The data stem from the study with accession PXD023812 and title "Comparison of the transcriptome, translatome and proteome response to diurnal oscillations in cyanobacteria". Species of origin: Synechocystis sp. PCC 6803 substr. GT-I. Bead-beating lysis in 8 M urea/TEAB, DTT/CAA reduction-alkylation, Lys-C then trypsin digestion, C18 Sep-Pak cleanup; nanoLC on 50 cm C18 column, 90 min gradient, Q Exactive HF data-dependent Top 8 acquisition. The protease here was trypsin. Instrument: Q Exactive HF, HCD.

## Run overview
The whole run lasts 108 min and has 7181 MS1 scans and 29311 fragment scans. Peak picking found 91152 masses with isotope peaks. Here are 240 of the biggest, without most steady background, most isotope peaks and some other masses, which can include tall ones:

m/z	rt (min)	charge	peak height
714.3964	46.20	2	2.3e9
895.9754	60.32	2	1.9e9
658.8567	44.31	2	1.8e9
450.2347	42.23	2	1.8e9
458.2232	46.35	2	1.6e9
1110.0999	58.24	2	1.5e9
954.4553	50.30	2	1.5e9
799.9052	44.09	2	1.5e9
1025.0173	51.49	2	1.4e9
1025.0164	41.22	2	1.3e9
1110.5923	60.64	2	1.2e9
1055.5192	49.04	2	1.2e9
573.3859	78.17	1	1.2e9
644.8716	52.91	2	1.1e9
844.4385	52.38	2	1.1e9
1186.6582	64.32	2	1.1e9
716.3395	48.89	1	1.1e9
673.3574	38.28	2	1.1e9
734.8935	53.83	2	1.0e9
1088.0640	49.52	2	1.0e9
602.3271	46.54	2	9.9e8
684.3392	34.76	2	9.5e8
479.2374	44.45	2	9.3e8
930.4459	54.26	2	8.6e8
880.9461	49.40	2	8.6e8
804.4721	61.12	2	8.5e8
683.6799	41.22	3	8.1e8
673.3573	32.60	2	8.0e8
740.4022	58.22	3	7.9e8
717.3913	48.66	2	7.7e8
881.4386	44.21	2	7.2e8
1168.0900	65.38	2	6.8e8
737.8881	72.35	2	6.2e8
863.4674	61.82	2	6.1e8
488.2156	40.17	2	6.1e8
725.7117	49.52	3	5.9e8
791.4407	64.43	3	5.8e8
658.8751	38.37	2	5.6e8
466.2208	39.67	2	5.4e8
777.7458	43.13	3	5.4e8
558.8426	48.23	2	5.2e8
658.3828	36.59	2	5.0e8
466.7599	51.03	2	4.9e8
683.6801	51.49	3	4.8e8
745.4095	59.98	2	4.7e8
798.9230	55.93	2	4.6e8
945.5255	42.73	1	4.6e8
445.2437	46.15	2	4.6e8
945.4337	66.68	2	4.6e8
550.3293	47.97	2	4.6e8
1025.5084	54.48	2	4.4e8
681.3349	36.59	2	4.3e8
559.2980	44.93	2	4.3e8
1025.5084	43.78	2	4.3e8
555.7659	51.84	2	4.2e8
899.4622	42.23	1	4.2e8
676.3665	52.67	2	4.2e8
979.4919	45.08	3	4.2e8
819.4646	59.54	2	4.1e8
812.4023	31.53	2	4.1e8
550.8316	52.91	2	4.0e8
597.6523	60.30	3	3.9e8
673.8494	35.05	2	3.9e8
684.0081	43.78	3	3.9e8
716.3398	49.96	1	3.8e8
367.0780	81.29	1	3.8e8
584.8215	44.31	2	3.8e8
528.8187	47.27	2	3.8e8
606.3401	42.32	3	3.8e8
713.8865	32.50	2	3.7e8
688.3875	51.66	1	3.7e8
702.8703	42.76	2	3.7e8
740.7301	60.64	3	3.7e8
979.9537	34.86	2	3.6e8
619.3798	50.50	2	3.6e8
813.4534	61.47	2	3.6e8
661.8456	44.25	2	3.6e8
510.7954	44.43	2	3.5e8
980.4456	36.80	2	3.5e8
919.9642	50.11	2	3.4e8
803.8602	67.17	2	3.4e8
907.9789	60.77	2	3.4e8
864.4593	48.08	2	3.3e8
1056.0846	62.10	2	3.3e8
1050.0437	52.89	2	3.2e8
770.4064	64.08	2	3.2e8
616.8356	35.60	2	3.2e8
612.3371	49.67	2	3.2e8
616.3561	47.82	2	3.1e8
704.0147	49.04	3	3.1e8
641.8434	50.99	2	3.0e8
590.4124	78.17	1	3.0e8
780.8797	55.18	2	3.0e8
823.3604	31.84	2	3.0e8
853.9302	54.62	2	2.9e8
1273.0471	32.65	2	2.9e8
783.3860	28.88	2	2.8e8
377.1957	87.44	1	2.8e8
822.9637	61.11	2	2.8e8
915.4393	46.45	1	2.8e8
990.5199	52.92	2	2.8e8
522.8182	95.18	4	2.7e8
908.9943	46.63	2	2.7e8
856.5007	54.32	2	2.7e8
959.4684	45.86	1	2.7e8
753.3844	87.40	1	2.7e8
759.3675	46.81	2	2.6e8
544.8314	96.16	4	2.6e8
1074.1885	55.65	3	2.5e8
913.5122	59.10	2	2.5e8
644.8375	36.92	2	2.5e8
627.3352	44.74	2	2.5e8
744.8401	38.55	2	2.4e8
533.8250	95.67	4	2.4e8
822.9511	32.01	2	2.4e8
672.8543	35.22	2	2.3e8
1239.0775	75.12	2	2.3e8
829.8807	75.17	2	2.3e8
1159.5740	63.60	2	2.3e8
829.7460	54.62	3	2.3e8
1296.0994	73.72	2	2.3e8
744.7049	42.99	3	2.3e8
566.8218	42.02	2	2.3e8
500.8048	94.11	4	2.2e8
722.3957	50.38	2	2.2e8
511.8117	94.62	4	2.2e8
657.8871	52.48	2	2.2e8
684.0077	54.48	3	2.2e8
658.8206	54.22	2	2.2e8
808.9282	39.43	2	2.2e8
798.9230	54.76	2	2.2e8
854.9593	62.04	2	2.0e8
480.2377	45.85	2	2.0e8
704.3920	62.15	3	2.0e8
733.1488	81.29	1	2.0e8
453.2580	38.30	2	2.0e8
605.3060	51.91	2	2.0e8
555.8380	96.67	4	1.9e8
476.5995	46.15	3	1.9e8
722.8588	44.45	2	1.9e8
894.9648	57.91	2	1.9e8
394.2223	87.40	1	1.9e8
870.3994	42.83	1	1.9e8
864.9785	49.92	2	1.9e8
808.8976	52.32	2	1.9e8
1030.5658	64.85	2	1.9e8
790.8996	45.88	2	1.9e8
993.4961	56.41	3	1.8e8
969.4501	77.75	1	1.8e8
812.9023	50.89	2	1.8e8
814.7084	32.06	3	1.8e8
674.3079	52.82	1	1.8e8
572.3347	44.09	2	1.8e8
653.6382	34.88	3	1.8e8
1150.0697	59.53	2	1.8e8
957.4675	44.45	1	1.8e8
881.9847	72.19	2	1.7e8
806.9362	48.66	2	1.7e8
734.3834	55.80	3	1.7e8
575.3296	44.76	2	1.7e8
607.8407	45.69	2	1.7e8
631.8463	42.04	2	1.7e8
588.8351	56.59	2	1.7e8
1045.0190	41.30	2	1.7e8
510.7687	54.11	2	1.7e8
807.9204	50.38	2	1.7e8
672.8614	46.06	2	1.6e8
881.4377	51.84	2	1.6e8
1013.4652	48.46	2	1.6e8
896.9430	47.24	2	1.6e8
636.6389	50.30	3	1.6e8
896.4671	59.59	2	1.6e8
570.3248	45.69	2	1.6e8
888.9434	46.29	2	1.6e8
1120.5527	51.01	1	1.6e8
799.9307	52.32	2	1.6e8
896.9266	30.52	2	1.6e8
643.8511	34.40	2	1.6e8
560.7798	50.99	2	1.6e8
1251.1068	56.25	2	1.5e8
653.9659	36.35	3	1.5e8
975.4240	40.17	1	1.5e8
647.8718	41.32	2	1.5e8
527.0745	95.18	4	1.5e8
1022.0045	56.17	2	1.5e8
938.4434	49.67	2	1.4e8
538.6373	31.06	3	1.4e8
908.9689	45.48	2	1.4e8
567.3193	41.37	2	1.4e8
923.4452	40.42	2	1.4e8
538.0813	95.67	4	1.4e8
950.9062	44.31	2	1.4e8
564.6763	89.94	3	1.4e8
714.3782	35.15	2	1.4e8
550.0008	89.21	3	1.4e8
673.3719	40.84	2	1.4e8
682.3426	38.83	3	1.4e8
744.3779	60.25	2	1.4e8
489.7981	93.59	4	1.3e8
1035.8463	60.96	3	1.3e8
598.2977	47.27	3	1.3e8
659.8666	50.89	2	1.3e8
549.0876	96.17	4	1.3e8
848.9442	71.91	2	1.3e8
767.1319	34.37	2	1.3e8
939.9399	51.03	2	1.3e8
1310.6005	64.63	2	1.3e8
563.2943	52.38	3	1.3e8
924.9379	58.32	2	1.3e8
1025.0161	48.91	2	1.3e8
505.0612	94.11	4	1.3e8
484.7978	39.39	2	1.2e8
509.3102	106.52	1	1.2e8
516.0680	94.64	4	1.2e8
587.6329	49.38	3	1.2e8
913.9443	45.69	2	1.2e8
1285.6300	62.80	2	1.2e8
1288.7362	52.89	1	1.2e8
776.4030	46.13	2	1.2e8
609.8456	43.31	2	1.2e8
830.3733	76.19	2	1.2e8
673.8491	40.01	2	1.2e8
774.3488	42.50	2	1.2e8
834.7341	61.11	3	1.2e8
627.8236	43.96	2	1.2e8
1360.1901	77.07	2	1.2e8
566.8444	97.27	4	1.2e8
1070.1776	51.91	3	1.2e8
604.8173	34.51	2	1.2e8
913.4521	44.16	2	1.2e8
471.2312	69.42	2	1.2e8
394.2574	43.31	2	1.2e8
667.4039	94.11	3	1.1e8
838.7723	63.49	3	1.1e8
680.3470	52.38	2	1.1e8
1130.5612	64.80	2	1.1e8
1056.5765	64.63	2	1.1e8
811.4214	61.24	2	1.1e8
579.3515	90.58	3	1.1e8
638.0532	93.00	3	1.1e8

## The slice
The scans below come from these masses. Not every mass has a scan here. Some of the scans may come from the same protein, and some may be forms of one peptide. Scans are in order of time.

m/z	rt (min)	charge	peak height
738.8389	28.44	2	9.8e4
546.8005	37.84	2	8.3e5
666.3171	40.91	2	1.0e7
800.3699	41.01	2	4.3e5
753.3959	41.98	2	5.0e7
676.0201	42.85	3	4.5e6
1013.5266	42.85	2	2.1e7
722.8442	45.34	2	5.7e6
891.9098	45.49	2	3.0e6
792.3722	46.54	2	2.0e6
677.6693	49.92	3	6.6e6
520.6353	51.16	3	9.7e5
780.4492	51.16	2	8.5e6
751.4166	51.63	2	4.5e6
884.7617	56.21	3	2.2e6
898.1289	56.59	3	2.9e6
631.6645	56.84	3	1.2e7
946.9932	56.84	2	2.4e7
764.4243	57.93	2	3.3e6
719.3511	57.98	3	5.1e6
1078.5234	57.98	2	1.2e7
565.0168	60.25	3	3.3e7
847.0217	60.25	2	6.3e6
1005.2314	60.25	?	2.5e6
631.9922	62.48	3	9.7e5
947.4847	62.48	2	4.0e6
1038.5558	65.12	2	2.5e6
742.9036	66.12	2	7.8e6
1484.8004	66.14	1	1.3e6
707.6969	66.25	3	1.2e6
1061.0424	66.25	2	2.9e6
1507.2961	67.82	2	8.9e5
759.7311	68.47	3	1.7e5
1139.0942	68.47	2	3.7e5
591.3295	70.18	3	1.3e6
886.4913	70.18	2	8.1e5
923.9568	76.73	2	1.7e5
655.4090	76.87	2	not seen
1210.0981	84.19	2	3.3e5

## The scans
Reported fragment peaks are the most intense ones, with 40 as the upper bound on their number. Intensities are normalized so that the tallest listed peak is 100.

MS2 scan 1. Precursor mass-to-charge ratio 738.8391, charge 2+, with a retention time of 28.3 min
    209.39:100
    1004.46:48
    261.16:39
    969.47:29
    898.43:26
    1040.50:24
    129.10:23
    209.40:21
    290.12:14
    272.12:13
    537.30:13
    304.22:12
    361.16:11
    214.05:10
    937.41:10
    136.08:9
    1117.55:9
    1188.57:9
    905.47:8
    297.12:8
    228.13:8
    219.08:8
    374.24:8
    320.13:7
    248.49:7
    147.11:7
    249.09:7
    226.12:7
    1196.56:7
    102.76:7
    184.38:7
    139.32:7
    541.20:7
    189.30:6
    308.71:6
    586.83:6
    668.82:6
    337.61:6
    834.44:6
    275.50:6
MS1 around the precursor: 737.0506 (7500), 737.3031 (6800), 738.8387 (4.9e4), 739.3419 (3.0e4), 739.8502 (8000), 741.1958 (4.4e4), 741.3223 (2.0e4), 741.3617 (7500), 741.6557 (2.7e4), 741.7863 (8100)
Matches:
1. STTM(ox)AAM(ox)VDYINK 99%
Ion assignments: y1-H2O+ at 129.10, Y immonium at 136.08, y1+ at 147.11, y2+ at 261.16, b3-H2O+ at 272.12, int. TM(ox)A at 320.13, y3+ at 374.24, y4+ at 537.30, y7+ at 898.43, y8-CH4SO+ at 905.47, y8+ at 969.47, y9+ at 1040.50
Further peaks fit a co-eluting peptide: AAM(ox)ALGDNC(cam)AQALR, 2+, precursor 739.35. Ions: b3+ at 290.12, b4+ at 361.16, y9+ at 1004.46, y10+ at 1117.55, y11+ at 1188.57

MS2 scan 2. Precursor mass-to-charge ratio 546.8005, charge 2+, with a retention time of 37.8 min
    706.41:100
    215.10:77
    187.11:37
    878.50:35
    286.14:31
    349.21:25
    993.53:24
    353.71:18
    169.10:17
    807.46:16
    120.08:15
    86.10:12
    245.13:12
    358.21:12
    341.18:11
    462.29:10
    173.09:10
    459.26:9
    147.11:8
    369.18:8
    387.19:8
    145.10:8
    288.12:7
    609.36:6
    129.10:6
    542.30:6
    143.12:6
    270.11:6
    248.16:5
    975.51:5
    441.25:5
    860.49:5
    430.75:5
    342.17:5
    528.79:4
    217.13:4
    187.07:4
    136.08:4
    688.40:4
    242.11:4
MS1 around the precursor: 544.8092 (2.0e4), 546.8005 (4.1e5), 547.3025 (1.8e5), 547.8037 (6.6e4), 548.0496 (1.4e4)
Matches:
1. VN(deam)ATPFITTK 99%
Ion assignments: L/I immonium at 86.10, F immonium at 120.08, y1-H2O+ at 129.10, int. AT-CO at 145.10, y1+ at 147.11, int. AT at 173.09, int. N(deam)A at 187.07, a2+ at 187.11, b2+ at 215.10, int. PF-CO at 217.13, int. PF at 245.13, y2+ at 248.16, int. N(deam)AT-H2O at 270.11, b3+ at 286.14, int. N(deam)AT at 288.12, y3+ at 349.21, y6++ at 353.71, int. PFI at 358.21, b4-H2O+ at 369.18, b4+ at 387.19, y8-H2O++ at 430.75, int. TPFI at 459.26, y4+ at 462.29, y5+ at 609.36, y6-H2O+ at 688.40, y6+ at 706.41, y7+ at 807.46, y8-H2O+ at 860.49, y8+ at 878.50, y9-H2O+ at 975.51, y9+ at 993.53

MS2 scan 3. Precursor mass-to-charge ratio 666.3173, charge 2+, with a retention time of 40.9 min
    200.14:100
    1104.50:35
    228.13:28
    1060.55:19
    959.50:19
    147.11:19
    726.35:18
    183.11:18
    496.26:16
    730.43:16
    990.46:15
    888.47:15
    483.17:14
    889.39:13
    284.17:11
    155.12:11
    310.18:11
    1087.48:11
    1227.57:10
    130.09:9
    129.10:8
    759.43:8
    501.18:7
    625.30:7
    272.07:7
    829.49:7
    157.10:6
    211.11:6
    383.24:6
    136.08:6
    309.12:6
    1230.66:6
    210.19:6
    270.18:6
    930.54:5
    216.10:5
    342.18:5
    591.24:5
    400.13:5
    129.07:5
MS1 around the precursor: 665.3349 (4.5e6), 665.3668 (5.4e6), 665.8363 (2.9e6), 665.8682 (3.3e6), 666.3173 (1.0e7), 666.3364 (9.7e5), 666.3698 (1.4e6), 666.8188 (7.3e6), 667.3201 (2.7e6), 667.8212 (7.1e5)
Matches:
1. NLNTYTEWYK 99%
Ion assignments: y1-H2O+ at 129.10, y1-NH3+ at 130.09, Y immonium at 136.08, y1+ at 147.11, a2+ at 200.14, b2-NH3+ at 211.11, int. NT at 216.10, b2+ at 228.13, y2+ at 310.18, b3+ at 342.18, y3+ at 496.26, y4+ at 625.30, y5+ at 726.35, y7+ at 990.46, y8-NH3+ at 1087.48, y8+ at 1104.50
Further peaks fit a co-eluting peptide: VGLTAEEQELIK, 2+, precursor 665.37. Ions: b2+ at 157.10, b3+ at 270.18, y6+ at 759.43, y7+ at 888.47, y8+ at 959.50, y9+ at 1060.55, y11+ at 1230.66

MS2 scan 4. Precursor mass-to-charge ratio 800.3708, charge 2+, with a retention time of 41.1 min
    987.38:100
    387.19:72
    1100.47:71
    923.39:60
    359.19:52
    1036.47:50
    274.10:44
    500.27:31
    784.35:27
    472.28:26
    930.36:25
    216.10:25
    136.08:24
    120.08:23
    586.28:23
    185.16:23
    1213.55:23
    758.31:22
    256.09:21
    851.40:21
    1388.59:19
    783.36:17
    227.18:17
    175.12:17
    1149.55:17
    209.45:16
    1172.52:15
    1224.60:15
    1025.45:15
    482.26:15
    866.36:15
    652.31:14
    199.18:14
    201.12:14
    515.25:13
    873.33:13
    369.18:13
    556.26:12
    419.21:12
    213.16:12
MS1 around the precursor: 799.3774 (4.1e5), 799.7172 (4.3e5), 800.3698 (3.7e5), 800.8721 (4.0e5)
Matches:
1. GTDIILGGN(deam)SDYM(ox)AR 98%
Ion assignments: Y immonium at 136.08, y1+ at 175.12, int. II-CO at 199.18, int. II at 227.18, b3-H2O+ at 256.09, b3+ at 274.10, a4+ at 359.19, b4-H2O+ at 369.18, b4+ at 387.19, a5+ at 472.28, b5-H2O+ at 482.26, b5+ at 500.27, y4+ at 556.26, y6+ at 758.31, y8-CH4SO+ at 866.36, y7+ at 873.33, y9-CH4SO+ at 923.39, y8+ at 930.36, y9+ at 987.38, y10-CH4SO+ at 1036.47, y10+ at 1100.47, y11-CH4SO+ at 1149.55, y11+ at 1213.55

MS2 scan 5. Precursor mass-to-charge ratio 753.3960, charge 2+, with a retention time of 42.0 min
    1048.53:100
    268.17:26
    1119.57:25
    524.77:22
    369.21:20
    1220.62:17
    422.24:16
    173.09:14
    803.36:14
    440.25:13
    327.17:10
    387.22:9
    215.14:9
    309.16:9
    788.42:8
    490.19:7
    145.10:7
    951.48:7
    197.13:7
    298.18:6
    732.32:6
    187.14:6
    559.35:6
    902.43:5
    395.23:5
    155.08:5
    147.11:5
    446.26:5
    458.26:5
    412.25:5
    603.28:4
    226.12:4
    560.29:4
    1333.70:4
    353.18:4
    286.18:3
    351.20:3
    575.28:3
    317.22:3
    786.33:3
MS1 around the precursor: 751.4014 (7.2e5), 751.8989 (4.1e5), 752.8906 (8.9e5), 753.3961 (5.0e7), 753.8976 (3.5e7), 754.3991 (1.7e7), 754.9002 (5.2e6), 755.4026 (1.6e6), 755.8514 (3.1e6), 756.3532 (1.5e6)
Matches:
1. ATLTAPYNDLEAVK 99%
Ion assignments: a2+ at 145.10, y1+ at 147.11, b2-H2O+ at 155.08, b2+ at 173.09, int. TL-CO at 187.14, int. TL-H2O at 197.13, int. TL at 215.14, b3-H2O+ at 268.17, b3+ at 286.18, y3+ at 317.22, b4-H2O+ at 369.21, b4+ at 387.22, b5-H2O+ at 440.25, y4+ at 446.26, b5+ at 458.26, int. PYND at 490.19, y9++ at 524.77, y5+ at 559.35, y10++ at 560.29, int. PYNDL at 603.28, int. PYNDLE at 732.32, y7+ at 788.42, y8+ at 951.48, y9+ at 1048.53, y10+ at 1119.57, y11+ at 1220.62, y12+ at 1333.70

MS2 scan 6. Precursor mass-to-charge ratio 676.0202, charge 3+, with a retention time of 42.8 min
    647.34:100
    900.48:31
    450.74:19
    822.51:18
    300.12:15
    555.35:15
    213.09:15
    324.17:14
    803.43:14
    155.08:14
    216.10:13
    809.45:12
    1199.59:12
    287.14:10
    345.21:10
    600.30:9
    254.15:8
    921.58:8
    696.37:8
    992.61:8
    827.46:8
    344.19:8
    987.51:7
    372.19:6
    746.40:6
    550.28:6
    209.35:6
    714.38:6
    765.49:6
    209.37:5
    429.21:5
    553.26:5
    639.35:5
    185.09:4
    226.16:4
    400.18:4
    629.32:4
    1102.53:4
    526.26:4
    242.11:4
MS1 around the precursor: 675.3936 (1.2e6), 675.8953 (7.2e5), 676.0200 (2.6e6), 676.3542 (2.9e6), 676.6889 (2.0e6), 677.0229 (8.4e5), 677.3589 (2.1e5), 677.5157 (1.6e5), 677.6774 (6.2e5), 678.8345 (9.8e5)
Matches:
1. AGSGVATLGLPDSPGVPSNTTK 99%
Ion assignments: int. PG at 155.08, int. SP at 185.09, int. PD at 213.09, b3+ at 216.10, int. SPG at 242.11, int. PGV at 254.15, int. PDS at 300.12, y6++ at 324.17, a5+ at 344.19, b5+ at 372.19, int. PSNT at 400.18, y9++ at 450.74, b7-H2O+ at 526.26, y5+ at 550.28, int. PDSPGV at 553.26, y12++ at 600.30, y6-H2O+ at 629.32, b8-H2O+ at 639.35, y6+ at 647.34, b9-H2O+ at 696.37, b9+ at 714.38, y7+ at 746.40, y8+ at 803.43, b10-H2O+ at 809.45, b10+ at 827.46, y9+ at 900.48, y10+ at 987.51, y11+ at 1102.53, y12+ at 1199.59
Further peaks fit a co-eluting peptide: TNAAAVGPIPLPTK, 2+, precursor 675.39. Ions: b3+ at 287.14, y3+ at 345.21, b5+ at 429.21, y5+ at 555.35, y7+ at 765.49, y8+ at 822.51, y9+ at 921.58, y10+ at 992.61

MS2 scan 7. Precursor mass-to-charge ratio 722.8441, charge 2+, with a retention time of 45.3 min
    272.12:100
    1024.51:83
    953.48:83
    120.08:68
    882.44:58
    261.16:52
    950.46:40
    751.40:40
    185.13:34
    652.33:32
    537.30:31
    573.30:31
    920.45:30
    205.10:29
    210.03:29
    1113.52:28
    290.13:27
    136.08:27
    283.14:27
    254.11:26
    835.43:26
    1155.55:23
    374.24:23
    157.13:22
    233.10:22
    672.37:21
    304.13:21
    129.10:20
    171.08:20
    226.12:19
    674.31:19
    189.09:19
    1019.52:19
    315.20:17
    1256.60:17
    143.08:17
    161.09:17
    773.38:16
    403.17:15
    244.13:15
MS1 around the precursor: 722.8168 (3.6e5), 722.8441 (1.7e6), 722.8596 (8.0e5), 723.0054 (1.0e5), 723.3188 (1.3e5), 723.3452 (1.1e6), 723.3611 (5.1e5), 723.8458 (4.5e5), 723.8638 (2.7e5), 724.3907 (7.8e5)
Relative to scan 1, the neutral mass is about 31.99 Da lighter. Recurring here: scan 1's y2+, y3+ and y4+.
Matches:
1. STTMAAMVDYINK 99%
Ion assignments: y1-H2O+ at 129.10, Y immonium at 136.08, int. AA at 143.08, a2+ at 161.09, b2-H2O+ at 171.08, b2+ at 189.09, int. TM-CO at 205.10, int. TM at 233.10, y2-NH3+ at 244.13, y2+ at 261.16, b3-H2O+ at 272.12, b3+ at 290.13, int. TMA at 304.13, y3+ at 374.24, b4-H2O+ at 403.17, y4+ at 537.30, y5+ at 652.33, y6+ at 751.40, y7+ at 882.44, y8+ at 953.48, y9+ at 1024.51, y10+ at 1155.55, y11+ at 1256.60
Further peaks fit a co-eluting peptide: LAFYDYVGNSPAK, 2+, precursor 722.86. Ions: b2+ at 185.13, y3+ at 315.20, y6+ at 573.30, y7+ at 672.37, y8+ at 835.43, y9+ at 950.46, y10+ at 1113.52

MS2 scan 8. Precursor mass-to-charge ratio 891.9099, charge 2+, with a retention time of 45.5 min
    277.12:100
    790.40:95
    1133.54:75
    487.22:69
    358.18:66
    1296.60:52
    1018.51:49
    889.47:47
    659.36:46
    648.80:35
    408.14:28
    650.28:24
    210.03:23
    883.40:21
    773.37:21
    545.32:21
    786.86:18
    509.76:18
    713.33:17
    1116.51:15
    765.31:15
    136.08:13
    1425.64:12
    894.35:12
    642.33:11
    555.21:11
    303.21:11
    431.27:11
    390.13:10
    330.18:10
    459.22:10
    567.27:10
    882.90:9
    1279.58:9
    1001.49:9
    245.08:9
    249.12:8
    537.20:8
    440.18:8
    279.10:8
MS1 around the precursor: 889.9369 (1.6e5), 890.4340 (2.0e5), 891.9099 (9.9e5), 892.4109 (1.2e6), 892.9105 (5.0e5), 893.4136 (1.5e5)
Matches:
1. (pyro)-QVFEYDEVMNNQRK 99%
Ion assignments: Y immonium at 136.08, int. DE at 245.08, int. FE-CO at 249.12, int. FE at 277.12, int. YD at 279.10, y2+ at 303.21, a3+ at 330.18, b3+ at 358.18, int. EYD-H2O at 390.13, int. EYD at 408.14, y3+ at 431.27, int. FEY at 440.18, a4+ at 459.22, b4+ at 487.22, y8++ at 509.76, y4+ at 545.32, int. FEYD at 555.21, y9++ at 567.27, y5-NH3+ at 642.33, y10++ at 648.80, b5+ at 650.28, y5+ at 659.36, y11++ at 713.33, b6+ at 765.31, y6-NH3+ at 773.37, y12++ at 786.86, y6+ at 790.40, precursor-H2O++ at 882.90, precursor-NH3++ at 883.40, y7+ at 889.47, b7+ at 894.35, y8-NH3+ at 1001.49, y8+ at 1018.51, y9-NH3+ at 1116.51, y9+ at 1133.54, y10-NH3+ at 1279.58, y10+ at 1296.60, y11+ at 1425.64

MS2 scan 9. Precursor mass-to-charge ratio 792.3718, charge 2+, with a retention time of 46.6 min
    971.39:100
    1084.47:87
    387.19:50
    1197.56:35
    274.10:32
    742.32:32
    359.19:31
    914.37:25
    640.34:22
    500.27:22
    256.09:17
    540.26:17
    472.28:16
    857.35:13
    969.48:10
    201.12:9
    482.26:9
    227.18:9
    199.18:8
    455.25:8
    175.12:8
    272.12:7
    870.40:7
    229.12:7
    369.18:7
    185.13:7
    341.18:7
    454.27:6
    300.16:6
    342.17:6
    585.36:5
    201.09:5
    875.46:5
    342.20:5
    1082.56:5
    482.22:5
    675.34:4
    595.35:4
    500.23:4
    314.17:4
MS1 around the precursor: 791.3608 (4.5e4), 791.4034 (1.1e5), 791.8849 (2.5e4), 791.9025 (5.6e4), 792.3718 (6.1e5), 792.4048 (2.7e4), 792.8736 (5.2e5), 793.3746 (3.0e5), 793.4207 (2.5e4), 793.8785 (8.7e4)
Compared with scan 4, the neutral mass is about 16.00 Da lighter. Shared peaks include that scan's b3+, b4+, b5+ and y1+. Moved by the same mass: that scan's y4+ to 540.26, y6+ to 742.32, y7+ to 857.35, y8+ to 914.37, y9+ to 971.39.
Matches:
1. GTDIILGGN(deam)SDYMAR 99%
Ion assignments: y1+ at 175.12, int. II-CO at 199.18, int. DI-CO at 201.12, int. II at 227.18, int. DI at 229.12, b3-H2O+ at 256.09, b3+ at 274.10, int. DII at 342.20, a4+ at 359.19, b4-H2O+ at 369.18, b4+ at 387.19, a5+ at 472.28, b5-H2O+ at 482.26, b5+ at 500.27, y4+ at 540.26, b6-H2O+ at 595.35, y6+ at 742.32, y7+ at 857.35, y8+ at 914.37, y9+ at 971.39, y10+ at 1084.47, y11+ at 1197.56

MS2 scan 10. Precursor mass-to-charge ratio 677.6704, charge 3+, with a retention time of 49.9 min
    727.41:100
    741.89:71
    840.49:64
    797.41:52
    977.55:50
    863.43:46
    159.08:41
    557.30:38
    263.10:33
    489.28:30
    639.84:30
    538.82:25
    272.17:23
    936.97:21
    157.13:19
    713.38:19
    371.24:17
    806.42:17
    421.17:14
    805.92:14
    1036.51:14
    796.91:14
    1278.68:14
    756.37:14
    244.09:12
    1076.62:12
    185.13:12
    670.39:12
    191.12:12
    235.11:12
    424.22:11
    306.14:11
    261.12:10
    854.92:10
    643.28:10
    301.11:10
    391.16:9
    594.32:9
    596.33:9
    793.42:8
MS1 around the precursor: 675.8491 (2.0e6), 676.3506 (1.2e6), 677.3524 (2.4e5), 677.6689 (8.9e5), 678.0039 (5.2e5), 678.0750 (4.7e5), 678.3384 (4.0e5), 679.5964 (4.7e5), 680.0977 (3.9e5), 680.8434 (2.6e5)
Matches:
1. SAFDQGFSDVHLGIGEVPR 99%
Ion assignments: b2+ at 159.08, int. FS at 235.11, int. DQ at 244.09, int. FD at 263.10, y2+ at 272.17, int. DQG at 301.11, b3+ at 306.14, y3+ at 371.24, int. FDQ at 391.16, b4+ at 421.17, y9++ at 489.28, y10++ at 538.82, y5+ at 557.30, y11++ at 596.33, y12++ at 639.84, y6+ at 670.39, y13++ at 713.38, y7+ at 727.41, y14++ at 741.89, y15-H2O++ at 796.91, y15-NH3++ at 797.41, y15++ at 805.92, y15++ isotope at 806.42, y8+ at 840.49, y16-NH3++ at 854.92, y16++ at 863.43, y17++ at 936.97, y9+ at 977.55, y10+ at 1076.62, y12+ at 1278.68

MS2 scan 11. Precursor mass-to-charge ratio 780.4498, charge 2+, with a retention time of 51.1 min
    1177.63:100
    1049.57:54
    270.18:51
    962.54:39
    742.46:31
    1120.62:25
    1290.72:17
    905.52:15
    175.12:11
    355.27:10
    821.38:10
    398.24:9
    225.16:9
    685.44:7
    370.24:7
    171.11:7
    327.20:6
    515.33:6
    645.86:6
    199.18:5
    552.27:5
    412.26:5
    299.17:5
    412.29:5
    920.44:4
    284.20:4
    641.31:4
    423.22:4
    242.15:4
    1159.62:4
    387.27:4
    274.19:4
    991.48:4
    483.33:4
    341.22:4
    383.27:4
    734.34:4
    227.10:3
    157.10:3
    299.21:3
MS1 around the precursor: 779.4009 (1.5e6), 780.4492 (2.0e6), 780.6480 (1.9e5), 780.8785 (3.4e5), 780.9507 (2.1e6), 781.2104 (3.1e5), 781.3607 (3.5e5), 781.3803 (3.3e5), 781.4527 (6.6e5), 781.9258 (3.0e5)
Matches:
1. VGIIGASGYGGIQLVR 99%
Ion assignments: b2+ at 157.10, int. GI at 171.11, y1+ at 175.12, int. IQ at 242.15, b3+ at 270.18, y2+ at 274.19, int. GII at 284.20, int. GIQ at 299.17, int. QLV at 341.22, a4+ at 355.27, y3-NH3+ at 370.24, b4+ at 383.27, y3+ at 387.27, int. GIQL at 412.26, y4+ at 515.33, y13++ at 645.86, y6+ at 685.44, y7+ at 742.46, y8+ at 905.52, y9+ at 962.54, y10+ at 1049.57, y11+ at 1120.62, y12-H2O+ at 1159.62, y12+ at 1177.63, y13+ at 1290.72

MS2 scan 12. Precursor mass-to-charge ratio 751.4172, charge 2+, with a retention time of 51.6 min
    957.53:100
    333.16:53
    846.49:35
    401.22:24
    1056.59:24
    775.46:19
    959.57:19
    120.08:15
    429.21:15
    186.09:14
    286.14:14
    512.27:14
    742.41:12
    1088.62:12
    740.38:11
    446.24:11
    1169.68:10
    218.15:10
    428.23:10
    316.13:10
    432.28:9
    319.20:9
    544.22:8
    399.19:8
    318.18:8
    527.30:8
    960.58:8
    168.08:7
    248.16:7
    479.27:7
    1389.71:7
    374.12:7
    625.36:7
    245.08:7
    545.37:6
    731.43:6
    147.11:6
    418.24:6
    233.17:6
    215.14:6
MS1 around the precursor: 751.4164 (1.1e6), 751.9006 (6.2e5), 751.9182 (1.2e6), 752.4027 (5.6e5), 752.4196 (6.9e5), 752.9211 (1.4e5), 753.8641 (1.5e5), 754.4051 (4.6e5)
Matches:
1. QGFIVPETAIIDAK 99%
Ion assignments: F immonium at 120.08, y1+ at 147.11, b2-H2O+ at 168.08, b2+ at 186.09, y2+ at 218.15, b3-NH3+ at 316.13, int. GFI at 318.18, b3+ at 333.16, int. PETA at 399.19, a4+ at 418.24, b4-H2O+ at 428.23, b4-NH3+ at 429.21, b4+ at 446.24, y9++ at 479.27, int. PETAI at 512.27, b5-H2O+ at 527.30, int. PETAII at 625.36, y7+ at 731.43, precursor-H2O++ at 742.41, y9+ at 957.53, y10+ at 1056.59
Further peaks fit a co-eluting peptide: LGDEELATEILATK, 2+, precursor 751.90. Ions: y2+ at 248.16, b3+ at 286.14, y3+ at 319.20, y4+ at 432.28, b5+ at 544.22, y5+ at 545.37, y7+ at 775.46, y8+ at 846.49, y10+ at 1088.62, y13+ at 1389.71

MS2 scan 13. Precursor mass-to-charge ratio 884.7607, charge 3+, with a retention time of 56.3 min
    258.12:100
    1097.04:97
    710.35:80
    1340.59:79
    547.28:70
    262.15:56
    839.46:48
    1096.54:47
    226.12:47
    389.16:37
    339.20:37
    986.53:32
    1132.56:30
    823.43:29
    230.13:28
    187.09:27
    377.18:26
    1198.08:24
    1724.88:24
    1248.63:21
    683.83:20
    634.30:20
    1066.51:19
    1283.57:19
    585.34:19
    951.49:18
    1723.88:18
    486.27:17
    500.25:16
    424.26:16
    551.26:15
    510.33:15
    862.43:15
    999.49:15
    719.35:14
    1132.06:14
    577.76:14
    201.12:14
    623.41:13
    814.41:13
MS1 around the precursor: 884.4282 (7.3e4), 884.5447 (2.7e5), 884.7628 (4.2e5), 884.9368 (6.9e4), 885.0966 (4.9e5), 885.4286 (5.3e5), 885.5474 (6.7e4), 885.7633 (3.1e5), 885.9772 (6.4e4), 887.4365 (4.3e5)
Matches:
1. TVPQIFVNDQGIGGC(cam)DQLYGLDSR 90%
Ion assignments: b2+ at 201.12, y2+ at 262.15, int. PQI at 339.20, y3+ at 377.18, int. PQIF at 486.27, y5+ at 547.28, int. PQIFV at 585.34, y6+ at 710.35, y7+ at 823.43, y8+ at 951.49, y9+ at 1066.51, y11+ at 1283.57, y12+ at 1340.59
Further peaks fit a co-eluting peptide: AWMAPQDQPHENFIFPEEVLPR, 3+, precursor 884.43. Ions: b2+ at 258.12, b3+ at 389.16, y7+ at 839.46, y8+ at 986.53, y14+ at 1723.88

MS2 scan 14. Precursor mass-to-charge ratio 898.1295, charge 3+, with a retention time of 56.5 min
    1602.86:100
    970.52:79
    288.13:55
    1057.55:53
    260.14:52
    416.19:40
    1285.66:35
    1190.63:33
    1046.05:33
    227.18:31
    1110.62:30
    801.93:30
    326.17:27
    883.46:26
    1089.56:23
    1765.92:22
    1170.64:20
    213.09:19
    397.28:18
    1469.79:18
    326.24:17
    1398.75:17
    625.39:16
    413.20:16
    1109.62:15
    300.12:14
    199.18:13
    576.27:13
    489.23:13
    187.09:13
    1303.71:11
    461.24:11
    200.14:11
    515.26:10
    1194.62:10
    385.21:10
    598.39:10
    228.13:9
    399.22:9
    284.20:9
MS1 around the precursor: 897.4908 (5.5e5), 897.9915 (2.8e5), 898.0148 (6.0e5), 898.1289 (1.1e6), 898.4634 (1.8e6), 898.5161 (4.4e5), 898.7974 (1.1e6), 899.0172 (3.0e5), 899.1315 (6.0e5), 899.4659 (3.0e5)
Matches:
1. TWQVSPDIYPTTISQETEDLLKK 90%
Ion assignments: int. LL-CO at 199.18, int. QV-CO at 200.14, int. PD at 213.09, int. LL at 227.18, int. QV at 228.13, a2+ at 260.14, b2+ at 288.13, int. SPD at 300.12, int. PDI at 326.17, int. SPDI at 413.20, b3+ at 416.19, int. PDIY at 489.23, b4+ at 515.26, y5-H2O+ at 598.39, y14++ at 801.93, y15++ at 883.46, y18++ at 1046.05, y19++ at 1089.56, y10+ at 1190.63, y21-NH3++ at 1194.62, y11+ at 1303.71, y14+ at 1602.86, y15+ at 1765.92

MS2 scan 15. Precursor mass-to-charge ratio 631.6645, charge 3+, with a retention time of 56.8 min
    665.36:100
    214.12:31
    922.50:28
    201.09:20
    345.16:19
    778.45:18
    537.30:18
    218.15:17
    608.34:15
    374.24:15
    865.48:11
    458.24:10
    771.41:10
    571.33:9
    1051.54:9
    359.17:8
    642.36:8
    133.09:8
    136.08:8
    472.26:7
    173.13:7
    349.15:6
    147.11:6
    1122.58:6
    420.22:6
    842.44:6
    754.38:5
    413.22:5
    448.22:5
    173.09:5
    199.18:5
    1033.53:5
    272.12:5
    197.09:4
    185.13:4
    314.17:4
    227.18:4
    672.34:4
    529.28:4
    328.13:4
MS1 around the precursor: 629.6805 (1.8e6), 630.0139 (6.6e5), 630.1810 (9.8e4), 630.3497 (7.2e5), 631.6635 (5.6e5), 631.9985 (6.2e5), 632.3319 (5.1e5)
Matches:
1. VNMLLAEAEGSLGAYGVAK 99%
Ion assignments: Y immonium at 136.08, y1+ at 147.11, int. AE-CO at 173.09, int. LA at 185.13, b2-NH3+ at 197.09, int. LL-CO at 199.18, int. AE at 201.09, b2+ at 214.12, y2+ at 218.15, int. LL at 227.18, int. AEA at 272.12, int. LAE at 314.17, b3-NH3+ at 328.13, b3+ at 345.16, int. GAYG at 349.15, int. NML at 359.17, y4+ at 374.24, b4+ at 458.24, int. NMLL at 472.26, y5+ at 537.30, b5+ at 571.33, y6+ at 608.34, b6+ at 642.36, y7+ at 665.36, b7-NH3+ at 754.38, b7+ at 771.41, y8+ at 778.45, b8+ at 842.44, y9+ at 865.48, y10+ at 922.50, y11-H2O+ at 1033.53, y11+ at 1051.54, y12+ at 1122.58

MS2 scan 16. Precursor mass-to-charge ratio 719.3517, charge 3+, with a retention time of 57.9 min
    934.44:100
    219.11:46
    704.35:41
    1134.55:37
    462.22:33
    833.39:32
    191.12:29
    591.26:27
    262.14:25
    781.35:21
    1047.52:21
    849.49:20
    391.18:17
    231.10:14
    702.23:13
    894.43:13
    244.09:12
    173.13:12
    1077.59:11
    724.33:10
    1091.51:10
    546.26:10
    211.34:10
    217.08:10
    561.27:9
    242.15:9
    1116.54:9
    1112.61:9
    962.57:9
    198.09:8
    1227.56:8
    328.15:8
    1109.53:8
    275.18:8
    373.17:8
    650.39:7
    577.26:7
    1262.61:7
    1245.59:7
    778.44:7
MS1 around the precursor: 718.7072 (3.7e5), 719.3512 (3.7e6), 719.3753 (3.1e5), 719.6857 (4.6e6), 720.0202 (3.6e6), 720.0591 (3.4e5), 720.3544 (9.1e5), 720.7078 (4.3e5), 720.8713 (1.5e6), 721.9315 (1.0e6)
Matches:
1. FAVDQYGLQSLTELEAEDK 99%
Ion assignments: a2+ at 191.12, b2+ at 219.11, int. TE at 231.10, int. LQ at 242.15, int. DQ at 244.09, y2+ at 262.14, y3-H2O+ at 373.17, y3+ at 391.18, y4+ at 462.22, b5+ at 561.27, y5+ at 591.26, y6+ at 704.35, b6+ at 724.33, b7+ at 781.35, y7+ at 833.39, b8+ at 894.43, y8+ at 934.44, y9+ at 1047.52, b10-H2O+ at 1091.51, b10+ at 1109.53, y10-H2O+ at 1116.54, y10+ at 1134.55, y11-NH3+ at 1245.59, y11+ at 1262.61

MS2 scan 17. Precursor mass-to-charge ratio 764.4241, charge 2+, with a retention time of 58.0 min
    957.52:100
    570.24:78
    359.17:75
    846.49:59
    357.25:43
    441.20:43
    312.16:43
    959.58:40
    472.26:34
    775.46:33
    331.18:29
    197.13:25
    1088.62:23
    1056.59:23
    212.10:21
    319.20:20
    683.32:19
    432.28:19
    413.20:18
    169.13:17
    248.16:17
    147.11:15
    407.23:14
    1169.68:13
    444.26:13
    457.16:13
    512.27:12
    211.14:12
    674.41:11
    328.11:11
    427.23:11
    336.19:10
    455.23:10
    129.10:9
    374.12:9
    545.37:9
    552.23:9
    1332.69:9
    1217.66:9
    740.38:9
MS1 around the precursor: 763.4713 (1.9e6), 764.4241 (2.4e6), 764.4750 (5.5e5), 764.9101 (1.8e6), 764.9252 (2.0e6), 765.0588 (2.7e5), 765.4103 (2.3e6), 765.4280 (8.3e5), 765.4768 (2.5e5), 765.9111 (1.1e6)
Matches:
1. (+26)-QGFIVPETAIIDAK 40%
Ion assignments: y1-H2O+ at 129.10, y1+ at 147.11, b2+ at 212.10, a3+ at 331.18, b3+ at 359.17, a4+ at 444.26, b4-NH3+ at 455.23, b4+ at 472.26, int. PETAI at 512.27, y9+ at 957.52, y10+ at 1056.59, y11+ at 1169.68

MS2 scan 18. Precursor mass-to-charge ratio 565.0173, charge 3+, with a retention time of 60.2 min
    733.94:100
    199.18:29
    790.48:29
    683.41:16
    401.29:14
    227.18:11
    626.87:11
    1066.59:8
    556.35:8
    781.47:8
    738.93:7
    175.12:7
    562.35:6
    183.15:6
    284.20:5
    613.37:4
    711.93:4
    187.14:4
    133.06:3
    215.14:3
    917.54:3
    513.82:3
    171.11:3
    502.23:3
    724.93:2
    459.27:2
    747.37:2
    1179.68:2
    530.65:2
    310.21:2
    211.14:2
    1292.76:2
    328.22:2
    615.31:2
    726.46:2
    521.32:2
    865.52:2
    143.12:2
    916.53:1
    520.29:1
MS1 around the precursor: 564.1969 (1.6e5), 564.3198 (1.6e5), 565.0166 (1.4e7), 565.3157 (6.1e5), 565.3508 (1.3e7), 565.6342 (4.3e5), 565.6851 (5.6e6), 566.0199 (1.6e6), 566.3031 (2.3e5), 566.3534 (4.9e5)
Matches:
1. ILTLEQLRLPDILR 99%
Ion assignments: y1+ at 175.12, int. LP-CO at 183.15, int. LT-CO at 187.14, a2+ at 199.18, int. LP at 211.14, int. LT at 215.14, b2+ at 227.18, b3-H2O+ at 310.21, b3+ at 328.22, y3+ at 401.29, y9++ at 562.35, y5+ at 613.37, y10++ at 626.87, y11++ at 683.41, y12-H2O++ at 724.93, y12++ at 733.94, y13-H2O++ at 781.47, y13++ at 790.48, y7-NH3+ at 865.52, b11+ at 1292.76

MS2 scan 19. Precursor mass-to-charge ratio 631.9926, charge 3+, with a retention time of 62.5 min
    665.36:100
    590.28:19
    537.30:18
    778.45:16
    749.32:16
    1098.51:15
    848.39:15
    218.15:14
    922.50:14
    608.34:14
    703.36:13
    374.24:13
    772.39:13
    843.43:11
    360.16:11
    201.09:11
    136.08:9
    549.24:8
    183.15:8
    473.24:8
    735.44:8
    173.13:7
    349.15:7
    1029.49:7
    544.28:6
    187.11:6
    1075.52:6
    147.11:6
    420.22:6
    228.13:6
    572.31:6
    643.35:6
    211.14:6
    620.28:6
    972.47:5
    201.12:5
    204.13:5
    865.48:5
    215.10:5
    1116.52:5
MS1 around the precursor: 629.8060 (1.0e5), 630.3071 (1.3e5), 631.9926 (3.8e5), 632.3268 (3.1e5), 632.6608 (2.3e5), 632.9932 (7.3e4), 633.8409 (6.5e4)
Relative to scan 15, the neutral mass is about 0.98 Da heavier. Shared peaks include scan 15's y2+, y4+, y5+, y6+, y7+, y8+, y9+ and y10+. Shifted by that mass: scan 15's b2+ to 215.10, b5+ to 572.31, b6+ to 643.35, b7+ to 772.39, b8+ to 843.43.
Matches:
1. VN(deam)MLLAEAEGSLGAYGVAK 98%
Ion assignments: Y immonium at 136.08, y1+ at 147.11, a2+ at 187.11, int. AE at 201.09, y2-NH3+ at 201.12, b2+ at 215.10, y2+ at 218.15, int. GVA at 228.13, int. GAYG at 349.15, int. N(deam)ML at 360.16, y4+ at 374.24, int. N(deam)MLL at 473.24, y5+ at 537.30, b5+ at 572.31, y6+ at 608.34, b6+ at 643.35, y7+ at 665.36, b7+ at 772.39, y8+ at 778.45, b8+ at 843.43, y9+ at 865.48, y10+ at 922.50, b9+ at 972.47, b10+ at 1029.49, b11-H2O+ at 1098.51, b11+ at 1116.52

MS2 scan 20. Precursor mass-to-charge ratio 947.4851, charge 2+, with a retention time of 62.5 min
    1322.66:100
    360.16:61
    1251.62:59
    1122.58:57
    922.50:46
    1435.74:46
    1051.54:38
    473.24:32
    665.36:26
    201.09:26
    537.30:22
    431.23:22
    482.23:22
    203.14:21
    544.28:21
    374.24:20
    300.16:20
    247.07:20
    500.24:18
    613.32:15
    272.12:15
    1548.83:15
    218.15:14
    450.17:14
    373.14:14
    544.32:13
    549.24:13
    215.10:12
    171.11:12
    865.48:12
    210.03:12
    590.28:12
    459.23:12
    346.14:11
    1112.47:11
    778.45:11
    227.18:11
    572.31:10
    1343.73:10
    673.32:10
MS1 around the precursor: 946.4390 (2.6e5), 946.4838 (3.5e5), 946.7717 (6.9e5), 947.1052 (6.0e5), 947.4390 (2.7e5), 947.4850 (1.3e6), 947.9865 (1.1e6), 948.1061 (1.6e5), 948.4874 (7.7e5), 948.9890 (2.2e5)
Same neutral mass as scan 19, in a different charge state and at about the same time. Shared peaks include that scan's b5+, y2+, y4+, y5+, y7+, y8+, y9+ and y10+.
Matches:
1. VN(deam)MLLAEAEGSLGAYGVAK 95%
Ion assignments: int. LG at 171.11, int. AE at 201.09, b2+ at 215.10, y2+ at 218.15, int. LL at 227.18, int. N(deam)M at 247.07, int. AEA at 272.12, b3+ at 346.14, int. N(deam)ML at 360.16, y4+ at 374.24, a4+ at 431.23, b4+ at 459.23, int. N(deam)MLL at 473.24, y5+ at 537.30, a5+ at 544.32, b5+ at 572.31, y7+ at 665.36, y8+ at 778.45, y9+ at 865.48, y10+ at 922.50, y11+ at 1051.54, y12+ at 1122.58, y13+ at 1251.62, y14+ at 1322.66, y15+ at 1435.74, y16+ at 1548.83

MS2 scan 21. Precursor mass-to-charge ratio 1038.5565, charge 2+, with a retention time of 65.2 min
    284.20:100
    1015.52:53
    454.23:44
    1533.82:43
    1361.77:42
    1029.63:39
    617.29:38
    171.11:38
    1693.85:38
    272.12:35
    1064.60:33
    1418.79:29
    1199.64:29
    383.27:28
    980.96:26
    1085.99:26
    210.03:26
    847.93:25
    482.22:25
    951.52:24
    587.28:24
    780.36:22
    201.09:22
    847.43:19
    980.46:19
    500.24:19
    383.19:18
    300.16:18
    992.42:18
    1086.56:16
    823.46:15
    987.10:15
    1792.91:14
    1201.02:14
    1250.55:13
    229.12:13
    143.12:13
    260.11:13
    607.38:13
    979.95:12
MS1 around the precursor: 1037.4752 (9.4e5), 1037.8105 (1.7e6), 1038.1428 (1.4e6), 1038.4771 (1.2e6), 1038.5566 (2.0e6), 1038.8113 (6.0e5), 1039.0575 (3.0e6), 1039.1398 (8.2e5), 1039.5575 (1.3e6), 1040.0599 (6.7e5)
Matches:
1. AVIVC(cam)N(deam)GPSLLQTDFSLLK 99%
Ion assignments: a2+ at 143.12, b2+ at 171.11, int. VC(cam) at 260.11, b3+ at 284.20, b4+ at 383.27, y5+ at 607.38, y7+ at 823.46, y15++ at 847.43, y15++ isotope at 847.93, y8+ at 951.52, y9+ at 1064.60, y12+ at 1361.77, y13+ at 1418.79, y14+ at 1533.82, y15+ at 1693.85, y16+ at 1792.91

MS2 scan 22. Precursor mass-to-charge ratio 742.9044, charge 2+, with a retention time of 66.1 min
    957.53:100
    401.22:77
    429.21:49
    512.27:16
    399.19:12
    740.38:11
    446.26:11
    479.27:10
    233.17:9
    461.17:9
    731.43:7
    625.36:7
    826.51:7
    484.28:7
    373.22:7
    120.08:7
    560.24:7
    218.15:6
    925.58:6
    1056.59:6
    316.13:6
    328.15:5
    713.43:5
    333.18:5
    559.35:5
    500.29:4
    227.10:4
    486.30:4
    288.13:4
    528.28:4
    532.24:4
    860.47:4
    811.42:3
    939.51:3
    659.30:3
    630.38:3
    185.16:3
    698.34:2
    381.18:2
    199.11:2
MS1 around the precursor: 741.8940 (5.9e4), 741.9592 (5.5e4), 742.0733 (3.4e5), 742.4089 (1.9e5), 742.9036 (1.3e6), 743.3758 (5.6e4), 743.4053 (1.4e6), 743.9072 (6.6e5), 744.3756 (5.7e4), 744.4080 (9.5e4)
Compared with scan 12, this peptide measures about 17.03 Da lighter. Recurring here: scan 12's y2+, y7+, y9+, y9++ and y10+. Shifted by that mass: that scan's b3+ to 316.13, b4+ to 429.21.
Matches:
1. (pyro)-QGFIVPETAIIDAK 99%
Ion assignments: F immonium at 120.08, int. PE-CO at 199.11, y2+ at 218.15, int. PE at 227.10, a3+ at 288.13, b3+ at 316.13, int. PET at 328.15, y3+ at 333.18, int. PETA at 399.19, a4+ at 401.22, b4+ at 429.21, y4+ at 446.26, y9++ at 479.27, a5+ at 500.29, int. PETAI at 512.27, b5+ at 528.28, y5+ at 559.35, int. PETAII at 625.36, y6+ at 630.38, y7+ at 731.43, y8+ at 860.47, y9-H2O+ at 939.51, y9+ at 957.53, y10+ at 1056.59

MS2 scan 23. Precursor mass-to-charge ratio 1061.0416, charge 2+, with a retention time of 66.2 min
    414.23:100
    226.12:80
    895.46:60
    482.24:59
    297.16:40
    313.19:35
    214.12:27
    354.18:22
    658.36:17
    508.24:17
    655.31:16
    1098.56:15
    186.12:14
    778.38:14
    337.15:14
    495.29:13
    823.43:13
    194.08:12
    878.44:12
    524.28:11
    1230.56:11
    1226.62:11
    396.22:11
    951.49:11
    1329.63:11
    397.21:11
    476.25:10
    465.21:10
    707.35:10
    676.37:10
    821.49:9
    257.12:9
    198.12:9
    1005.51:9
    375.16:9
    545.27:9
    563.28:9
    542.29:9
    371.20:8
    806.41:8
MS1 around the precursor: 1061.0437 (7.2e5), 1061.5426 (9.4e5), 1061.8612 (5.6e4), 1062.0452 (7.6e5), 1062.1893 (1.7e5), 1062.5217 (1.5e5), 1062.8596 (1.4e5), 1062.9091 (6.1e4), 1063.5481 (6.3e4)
Matches:
1. NVVYSLFQFQPQQQPQAV 99%
Ion assignments: a2+ at 186.12, int. QP-CO at 198.12, b2+ at 214.12, int. QP at 226.12, int. QQ at 257.12, int. PQA at 297.16, b3+ at 313.19, int. QPQ at 354.18, y4-H2O+ at 396.22, y4-NH3+ at 397.21, y4+ at 414.23, b4+ at 476.25, int. QPQQ at 482.24, y5+ at 542.29, b5-H2O+ at 545.27, b5+ at 563.28, b6-H2O+ at 658.36, b6+ at 676.37, int. PQQQPQ at 707.35, b7-NH3+ at 806.41, b7+ at 823.43, y8-NH3+ at 878.44, y8+ at 895.46, b8+ at 951.49, b9+ at 1098.56, b10+ at 1226.62

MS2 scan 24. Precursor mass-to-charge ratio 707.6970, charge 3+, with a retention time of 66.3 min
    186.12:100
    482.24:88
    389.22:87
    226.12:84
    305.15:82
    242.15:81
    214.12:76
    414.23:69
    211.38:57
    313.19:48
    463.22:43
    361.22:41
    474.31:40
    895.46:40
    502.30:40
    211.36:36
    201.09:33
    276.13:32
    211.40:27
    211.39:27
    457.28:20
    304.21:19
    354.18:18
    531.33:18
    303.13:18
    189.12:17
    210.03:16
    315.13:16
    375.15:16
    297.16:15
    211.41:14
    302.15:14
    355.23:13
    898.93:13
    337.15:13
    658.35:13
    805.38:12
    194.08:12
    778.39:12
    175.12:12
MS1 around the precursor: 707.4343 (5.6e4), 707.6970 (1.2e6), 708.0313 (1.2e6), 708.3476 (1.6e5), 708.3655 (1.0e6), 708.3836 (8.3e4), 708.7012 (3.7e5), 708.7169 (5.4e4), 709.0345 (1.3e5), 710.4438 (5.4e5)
Same neutral mass as scan 23, in a different charge state and at about the same time. The peaks in common include that scan's b2+, b3+, y4+ and y8+.
Matches:
1. NVVYSLFQFQPQQQPQAV 90%
Ion assignments: a2+ at 186.12, y2+ at 189.12, b2+ at 214.12, int. PQA at 297.16, b3+ at 313.19, int. QPQ at 354.18, int. LFQ at 389.22, y4+ at 414.23, int. QPQQ at 482.24, b6-H2O+ at 658.35, y8+ at 895.46

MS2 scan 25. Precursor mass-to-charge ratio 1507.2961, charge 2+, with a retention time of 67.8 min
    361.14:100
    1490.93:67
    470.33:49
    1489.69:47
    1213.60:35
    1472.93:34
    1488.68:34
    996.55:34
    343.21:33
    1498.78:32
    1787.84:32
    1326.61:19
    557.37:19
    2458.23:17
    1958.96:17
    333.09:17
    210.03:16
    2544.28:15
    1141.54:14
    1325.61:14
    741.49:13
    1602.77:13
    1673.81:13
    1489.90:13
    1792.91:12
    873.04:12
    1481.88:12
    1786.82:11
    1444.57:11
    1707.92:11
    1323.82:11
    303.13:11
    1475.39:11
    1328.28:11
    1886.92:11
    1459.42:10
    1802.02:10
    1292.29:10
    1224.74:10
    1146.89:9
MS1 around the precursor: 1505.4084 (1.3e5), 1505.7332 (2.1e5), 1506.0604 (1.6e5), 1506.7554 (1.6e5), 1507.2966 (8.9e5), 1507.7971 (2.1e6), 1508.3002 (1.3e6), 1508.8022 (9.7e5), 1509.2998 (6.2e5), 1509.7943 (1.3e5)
Matches:
1. DAIRDAQLIGC(cam)PGC(cam)YPTASLLALSPLLK 90%
Ion assignments: y4+ at 470.33, y5+ at 557.37, y7+ at 741.49, b9+ at 996.55, b11+ at 1213.60, y13+ at 1323.82, precursor-NH3++ at 1498.78, b16+ at 1787.84, b24+ at 2544.28

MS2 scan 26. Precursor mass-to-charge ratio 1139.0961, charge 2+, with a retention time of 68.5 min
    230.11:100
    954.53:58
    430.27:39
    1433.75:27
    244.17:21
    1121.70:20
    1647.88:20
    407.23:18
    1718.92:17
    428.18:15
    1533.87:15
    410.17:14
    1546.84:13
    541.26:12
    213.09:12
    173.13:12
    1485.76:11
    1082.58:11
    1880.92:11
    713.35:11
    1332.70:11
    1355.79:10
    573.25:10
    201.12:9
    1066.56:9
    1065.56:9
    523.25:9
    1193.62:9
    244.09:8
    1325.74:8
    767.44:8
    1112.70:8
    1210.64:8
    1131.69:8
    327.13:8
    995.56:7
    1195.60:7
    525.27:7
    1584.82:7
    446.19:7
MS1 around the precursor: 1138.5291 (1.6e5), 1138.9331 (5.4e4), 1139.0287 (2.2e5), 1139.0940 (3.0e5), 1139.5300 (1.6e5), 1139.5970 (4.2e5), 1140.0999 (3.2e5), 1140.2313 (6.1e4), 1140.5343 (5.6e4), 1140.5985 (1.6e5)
Matches:
1. ESQTLATITYQNFFLLYPK 90%
Ion assignments: y2+ at 244.17, b3-H2O+ at 327.13, y3+ at 407.23, b4-H2O+ at 428.18, b4+ at 446.19, b5-H2O+ at 541.26, b7-H2O+ at 713.35, y18-H2O++ at 1065.56, y10+ at 1332.70, y11+ at 1433.75, y12+ at 1546.84, y13+ at 1647.88, y14+ at 1718.92

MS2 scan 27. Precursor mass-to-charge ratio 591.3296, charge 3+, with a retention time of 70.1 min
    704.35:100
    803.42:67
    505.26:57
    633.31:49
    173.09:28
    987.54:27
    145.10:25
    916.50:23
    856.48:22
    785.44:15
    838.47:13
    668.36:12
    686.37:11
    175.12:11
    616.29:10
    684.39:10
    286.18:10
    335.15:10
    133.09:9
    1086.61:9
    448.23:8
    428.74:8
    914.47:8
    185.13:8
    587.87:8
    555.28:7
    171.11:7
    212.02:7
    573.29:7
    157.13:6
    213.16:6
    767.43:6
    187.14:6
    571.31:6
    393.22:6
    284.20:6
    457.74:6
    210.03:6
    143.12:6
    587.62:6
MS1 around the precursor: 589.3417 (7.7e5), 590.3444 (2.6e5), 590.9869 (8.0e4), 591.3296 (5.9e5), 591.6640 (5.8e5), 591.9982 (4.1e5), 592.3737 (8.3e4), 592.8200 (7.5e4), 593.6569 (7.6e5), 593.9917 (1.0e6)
Matches:
1. TAIAESLVAIVAQGLC(cam)R 99%
Ion assignments: int. VA-CO at 143.12, a2+ at 145.10, int. AI-CO at 157.13, int. VA at 171.11, b2+ at 173.09, y1+ at 175.12, int. AI at 185.13, int. LV at 213.16, int. LVA at 284.20, b3+ at 286.18, y2+ at 335.15, y3+ at 448.23, y4+ at 505.26, b6-H2O+ at 555.28, b6+ at 573.29, y5-NH3+ at 616.29, y5+ at 633.31, b7-H2O+ at 668.36, b7+ at 686.37, y6+ at 704.35, b8-H2O+ at 767.43, b8+ at 785.44, y7+ at 803.42, b9-H2O+ at 838.47, b9+ at 856.48, y8+ at 916.50, y9+ at 987.54, y10+ at 1086.61

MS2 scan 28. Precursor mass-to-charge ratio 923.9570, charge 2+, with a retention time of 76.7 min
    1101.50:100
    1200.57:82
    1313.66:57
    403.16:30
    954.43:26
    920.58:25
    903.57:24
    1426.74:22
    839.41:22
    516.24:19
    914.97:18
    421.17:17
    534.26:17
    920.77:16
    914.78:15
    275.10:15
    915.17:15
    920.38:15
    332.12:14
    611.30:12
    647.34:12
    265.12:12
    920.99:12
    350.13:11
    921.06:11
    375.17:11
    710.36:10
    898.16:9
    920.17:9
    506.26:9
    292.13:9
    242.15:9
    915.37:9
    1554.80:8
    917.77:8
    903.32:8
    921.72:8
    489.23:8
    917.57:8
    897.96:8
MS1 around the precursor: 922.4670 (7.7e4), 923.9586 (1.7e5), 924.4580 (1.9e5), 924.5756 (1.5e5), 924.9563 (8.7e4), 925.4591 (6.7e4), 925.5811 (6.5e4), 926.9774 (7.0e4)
Matches:
1. EYGALLVFDEVMTGFR 99%
Ion assignments: int. GAL at 242.15, a2+ at 265.12, b2-H2O+ at 275.10, int. YGA at 292.13, b3-H2O+ at 332.12, b3+ at 350.13, b4-H2O+ at 403.16, b4+ at 421.17, a5+ at 506.26, b5-H2O+ at 516.24, b5+ at 534.26, y5+ at 611.30, b6+ at 647.34, y6+ at 710.36, y7+ at 839.41, y8+ at 954.43, y9+ at 1101.50, y10+ at 1200.57, y11+ at 1313.66, y12+ at 1426.74, y14+ at 1554.80

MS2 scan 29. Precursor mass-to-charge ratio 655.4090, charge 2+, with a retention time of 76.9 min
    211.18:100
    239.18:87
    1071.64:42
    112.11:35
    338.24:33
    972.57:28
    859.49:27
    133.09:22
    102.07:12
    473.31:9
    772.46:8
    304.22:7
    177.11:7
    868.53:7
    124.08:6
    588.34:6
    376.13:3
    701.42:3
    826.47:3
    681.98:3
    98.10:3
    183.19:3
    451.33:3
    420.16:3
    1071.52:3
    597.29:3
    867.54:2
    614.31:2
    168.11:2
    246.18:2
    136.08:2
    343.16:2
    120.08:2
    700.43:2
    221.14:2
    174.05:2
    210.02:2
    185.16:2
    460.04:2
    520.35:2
Matches:
1. (+26)-VIVLSAIDNLVK 75%
Ion assignments: a1+ at 98.10, a2+ at 211.18, b2+ at 239.18, y2+ at 246.18, b3+ at 338.24, int. IDN at 343.16, b4+ at 451.33, y4+ at 473.31, b5-H2O+ at 520.35, y5+ at 588.34, y6+ at 701.42, y7+ at 772.46, y8+ at 859.49, y9+ at 972.57, y10+ at 1071.64

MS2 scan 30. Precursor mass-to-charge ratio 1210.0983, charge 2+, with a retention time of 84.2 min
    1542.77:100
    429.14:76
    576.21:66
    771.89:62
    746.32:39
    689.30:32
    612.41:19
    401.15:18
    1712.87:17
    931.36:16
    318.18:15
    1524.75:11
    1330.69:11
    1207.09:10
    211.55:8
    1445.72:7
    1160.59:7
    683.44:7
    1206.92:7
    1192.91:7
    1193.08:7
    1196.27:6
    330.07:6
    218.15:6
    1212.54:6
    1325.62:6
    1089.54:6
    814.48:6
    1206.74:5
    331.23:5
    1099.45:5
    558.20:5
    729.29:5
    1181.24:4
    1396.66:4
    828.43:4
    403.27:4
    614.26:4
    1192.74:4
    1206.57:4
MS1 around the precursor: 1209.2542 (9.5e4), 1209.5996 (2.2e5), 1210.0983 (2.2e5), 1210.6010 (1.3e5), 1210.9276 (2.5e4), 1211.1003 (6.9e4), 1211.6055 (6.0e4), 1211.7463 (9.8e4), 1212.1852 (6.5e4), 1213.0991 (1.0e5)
Matches:
1. C(cam)DAVFLGLPN(deam)GLAC(cam)DMAPALLAK as its M+1 isotope 90%
Ion assignments: y2+ at 218.15, int. AVF at 318.18, y3+ at 331.23, y6+ at 612.41, int. PN(deam)GLAC(cam) at 614.26, y7+ at 683.44, y15++ at 771.89, y8+ at 814.48, y16++ at 828.43, y10+ at 1089.54, y11+ at 1160.59, y13+ at 1330.69, y14+ at 1445.72, y15-H2O+ at 1524.75, y15+ at 1542.77, y17+ at 1712.87

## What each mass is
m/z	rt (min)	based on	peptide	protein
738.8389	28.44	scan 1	STTM(ox)AAM(ox)VDYINK	pilT
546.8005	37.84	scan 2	VN(deam)ATPFITTK	hemL
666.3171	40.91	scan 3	NLNTYTEWYK	argC
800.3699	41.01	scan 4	GTDIILGGN(deam)SDYM(ox)AR	secA
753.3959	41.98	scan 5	ATLTAPYNDLEAVK	hemL
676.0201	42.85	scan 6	AGSGVATLGLPDSPGVPSNTTK	hemL
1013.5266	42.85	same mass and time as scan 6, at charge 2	AGSGVATLGLPDSPGVPSNTTK	hemL
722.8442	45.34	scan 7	STTMAAMVDYINK	pilT
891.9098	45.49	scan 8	(pyro)-QVFEYDEVMNNQRK	secA
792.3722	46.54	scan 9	GTDIILGGN(deam)SDYMAR	secA
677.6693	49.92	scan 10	SAFDQGFSDVHLGIGEVPR	pilT
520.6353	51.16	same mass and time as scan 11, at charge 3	VGIIGASGYGGIQLVR	argC
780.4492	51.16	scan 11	VGIIGASGYGGIQLVR	argC
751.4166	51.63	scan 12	QGFIVPETAIIDAK	argC
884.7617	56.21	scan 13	TVPQIFVNDQGIGGC(cam)DQLYGLDSR	slr1562
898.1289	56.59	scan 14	TWQVSPDIYPTTISQETEDLLKK	secA
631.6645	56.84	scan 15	VNMLLAEAEGSLGAYGVAK	argC
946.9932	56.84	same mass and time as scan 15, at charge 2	VNMLLAEAEGSLGAYGVAK	argC
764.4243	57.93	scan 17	(+26)-QGFIVPETAIIDAK (only a guess)	argC, if the peptide is right
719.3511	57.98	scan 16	FAVDQYGLQSLTELEAEDK	secA
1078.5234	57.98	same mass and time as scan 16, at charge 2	FAVDQYGLQSLTELEAEDK	secA
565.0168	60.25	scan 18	ILTLEQLRLPDILR	pilT
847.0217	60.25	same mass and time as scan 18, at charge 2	ILTLEQLRLPDILR	pilT
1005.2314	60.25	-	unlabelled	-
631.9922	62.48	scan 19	VN(deam)MLLAEAEGSLGAYGVAK	argC
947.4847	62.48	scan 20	VN(deam)MLLAEAEGSLGAYGVAK	argC
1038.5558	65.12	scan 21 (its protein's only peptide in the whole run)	AVIVC(cam)N(deam)GPSLLQTDFSLLK	Slr2125 protein (P73992) (rests on one peptide)
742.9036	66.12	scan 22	(pyro)-QGFIVPETAIIDAK	argC
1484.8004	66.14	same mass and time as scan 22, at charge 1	(pyro)-QGFIVPETAIIDAK	argC
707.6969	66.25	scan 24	NVVYSLFQFQPQQQPQAV	secA
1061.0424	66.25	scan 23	NVVYSLFQFQPQQQPQAV	secA
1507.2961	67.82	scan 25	DAIRDAQLIGC(cam)PGC(cam)YPTASLLALSPLLK	argC
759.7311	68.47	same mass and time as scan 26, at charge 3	ESQTLATITYQNFFLLYPK	secA
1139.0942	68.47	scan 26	ESQTLATITYQNFFLLYPK	secA
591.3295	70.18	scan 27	TAIAESLVAIVAQGLC(cam)R	pilT
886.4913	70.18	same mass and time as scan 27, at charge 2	TAIAESLVAIVAQGLC(cam)R	pilT
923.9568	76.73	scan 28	EYGALLVFDEVMTGFR	hemL
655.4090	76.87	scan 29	(+26)-VIVLSAIDNLVK (uncertain)	argC, if the peptide is right
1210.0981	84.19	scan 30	C(cam)DAVFLGLPN(deam)GLAC(cam)DMAPALLAK as its M+1 isotope	argC

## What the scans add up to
- Scans 1, 7, 10, 18 and 27: 4 peptides of Twitching mobility protein (pilT, P74349). These scans cover residues 86-104, 179-192, 213-225 and 330-346 of its 428 residues.
- Scans 2, 5, 6 and 28: 4 peptides of Glutamate-1-semialdehyde 2,1-aminomutase (hemL, Q55665). These scans cover residues 2-11, 161-196 and 237-252 of its 433 residues.
- Scans 3, 11, 12, 15, 19, 20, 22, 25 and 30: 6 peptides of N-acetyl-gamma-glutamyl-phosphate reductase (argC, P54899). These scans cover residues 8-23, 73-95, 110-119, 141-182 and 194-212 of its 351 residues. Scans 17 and 29 may belong here too.
- Scans 4, 8, 9, 14, 16, 23, 24 and 26: 6 peptides of Protein translocase subunit SecA (secA, Q55709). These scans cover residues 352-370, 496-510, 557-579, 583-601, 737-750 and 915-932 of its 932 residues.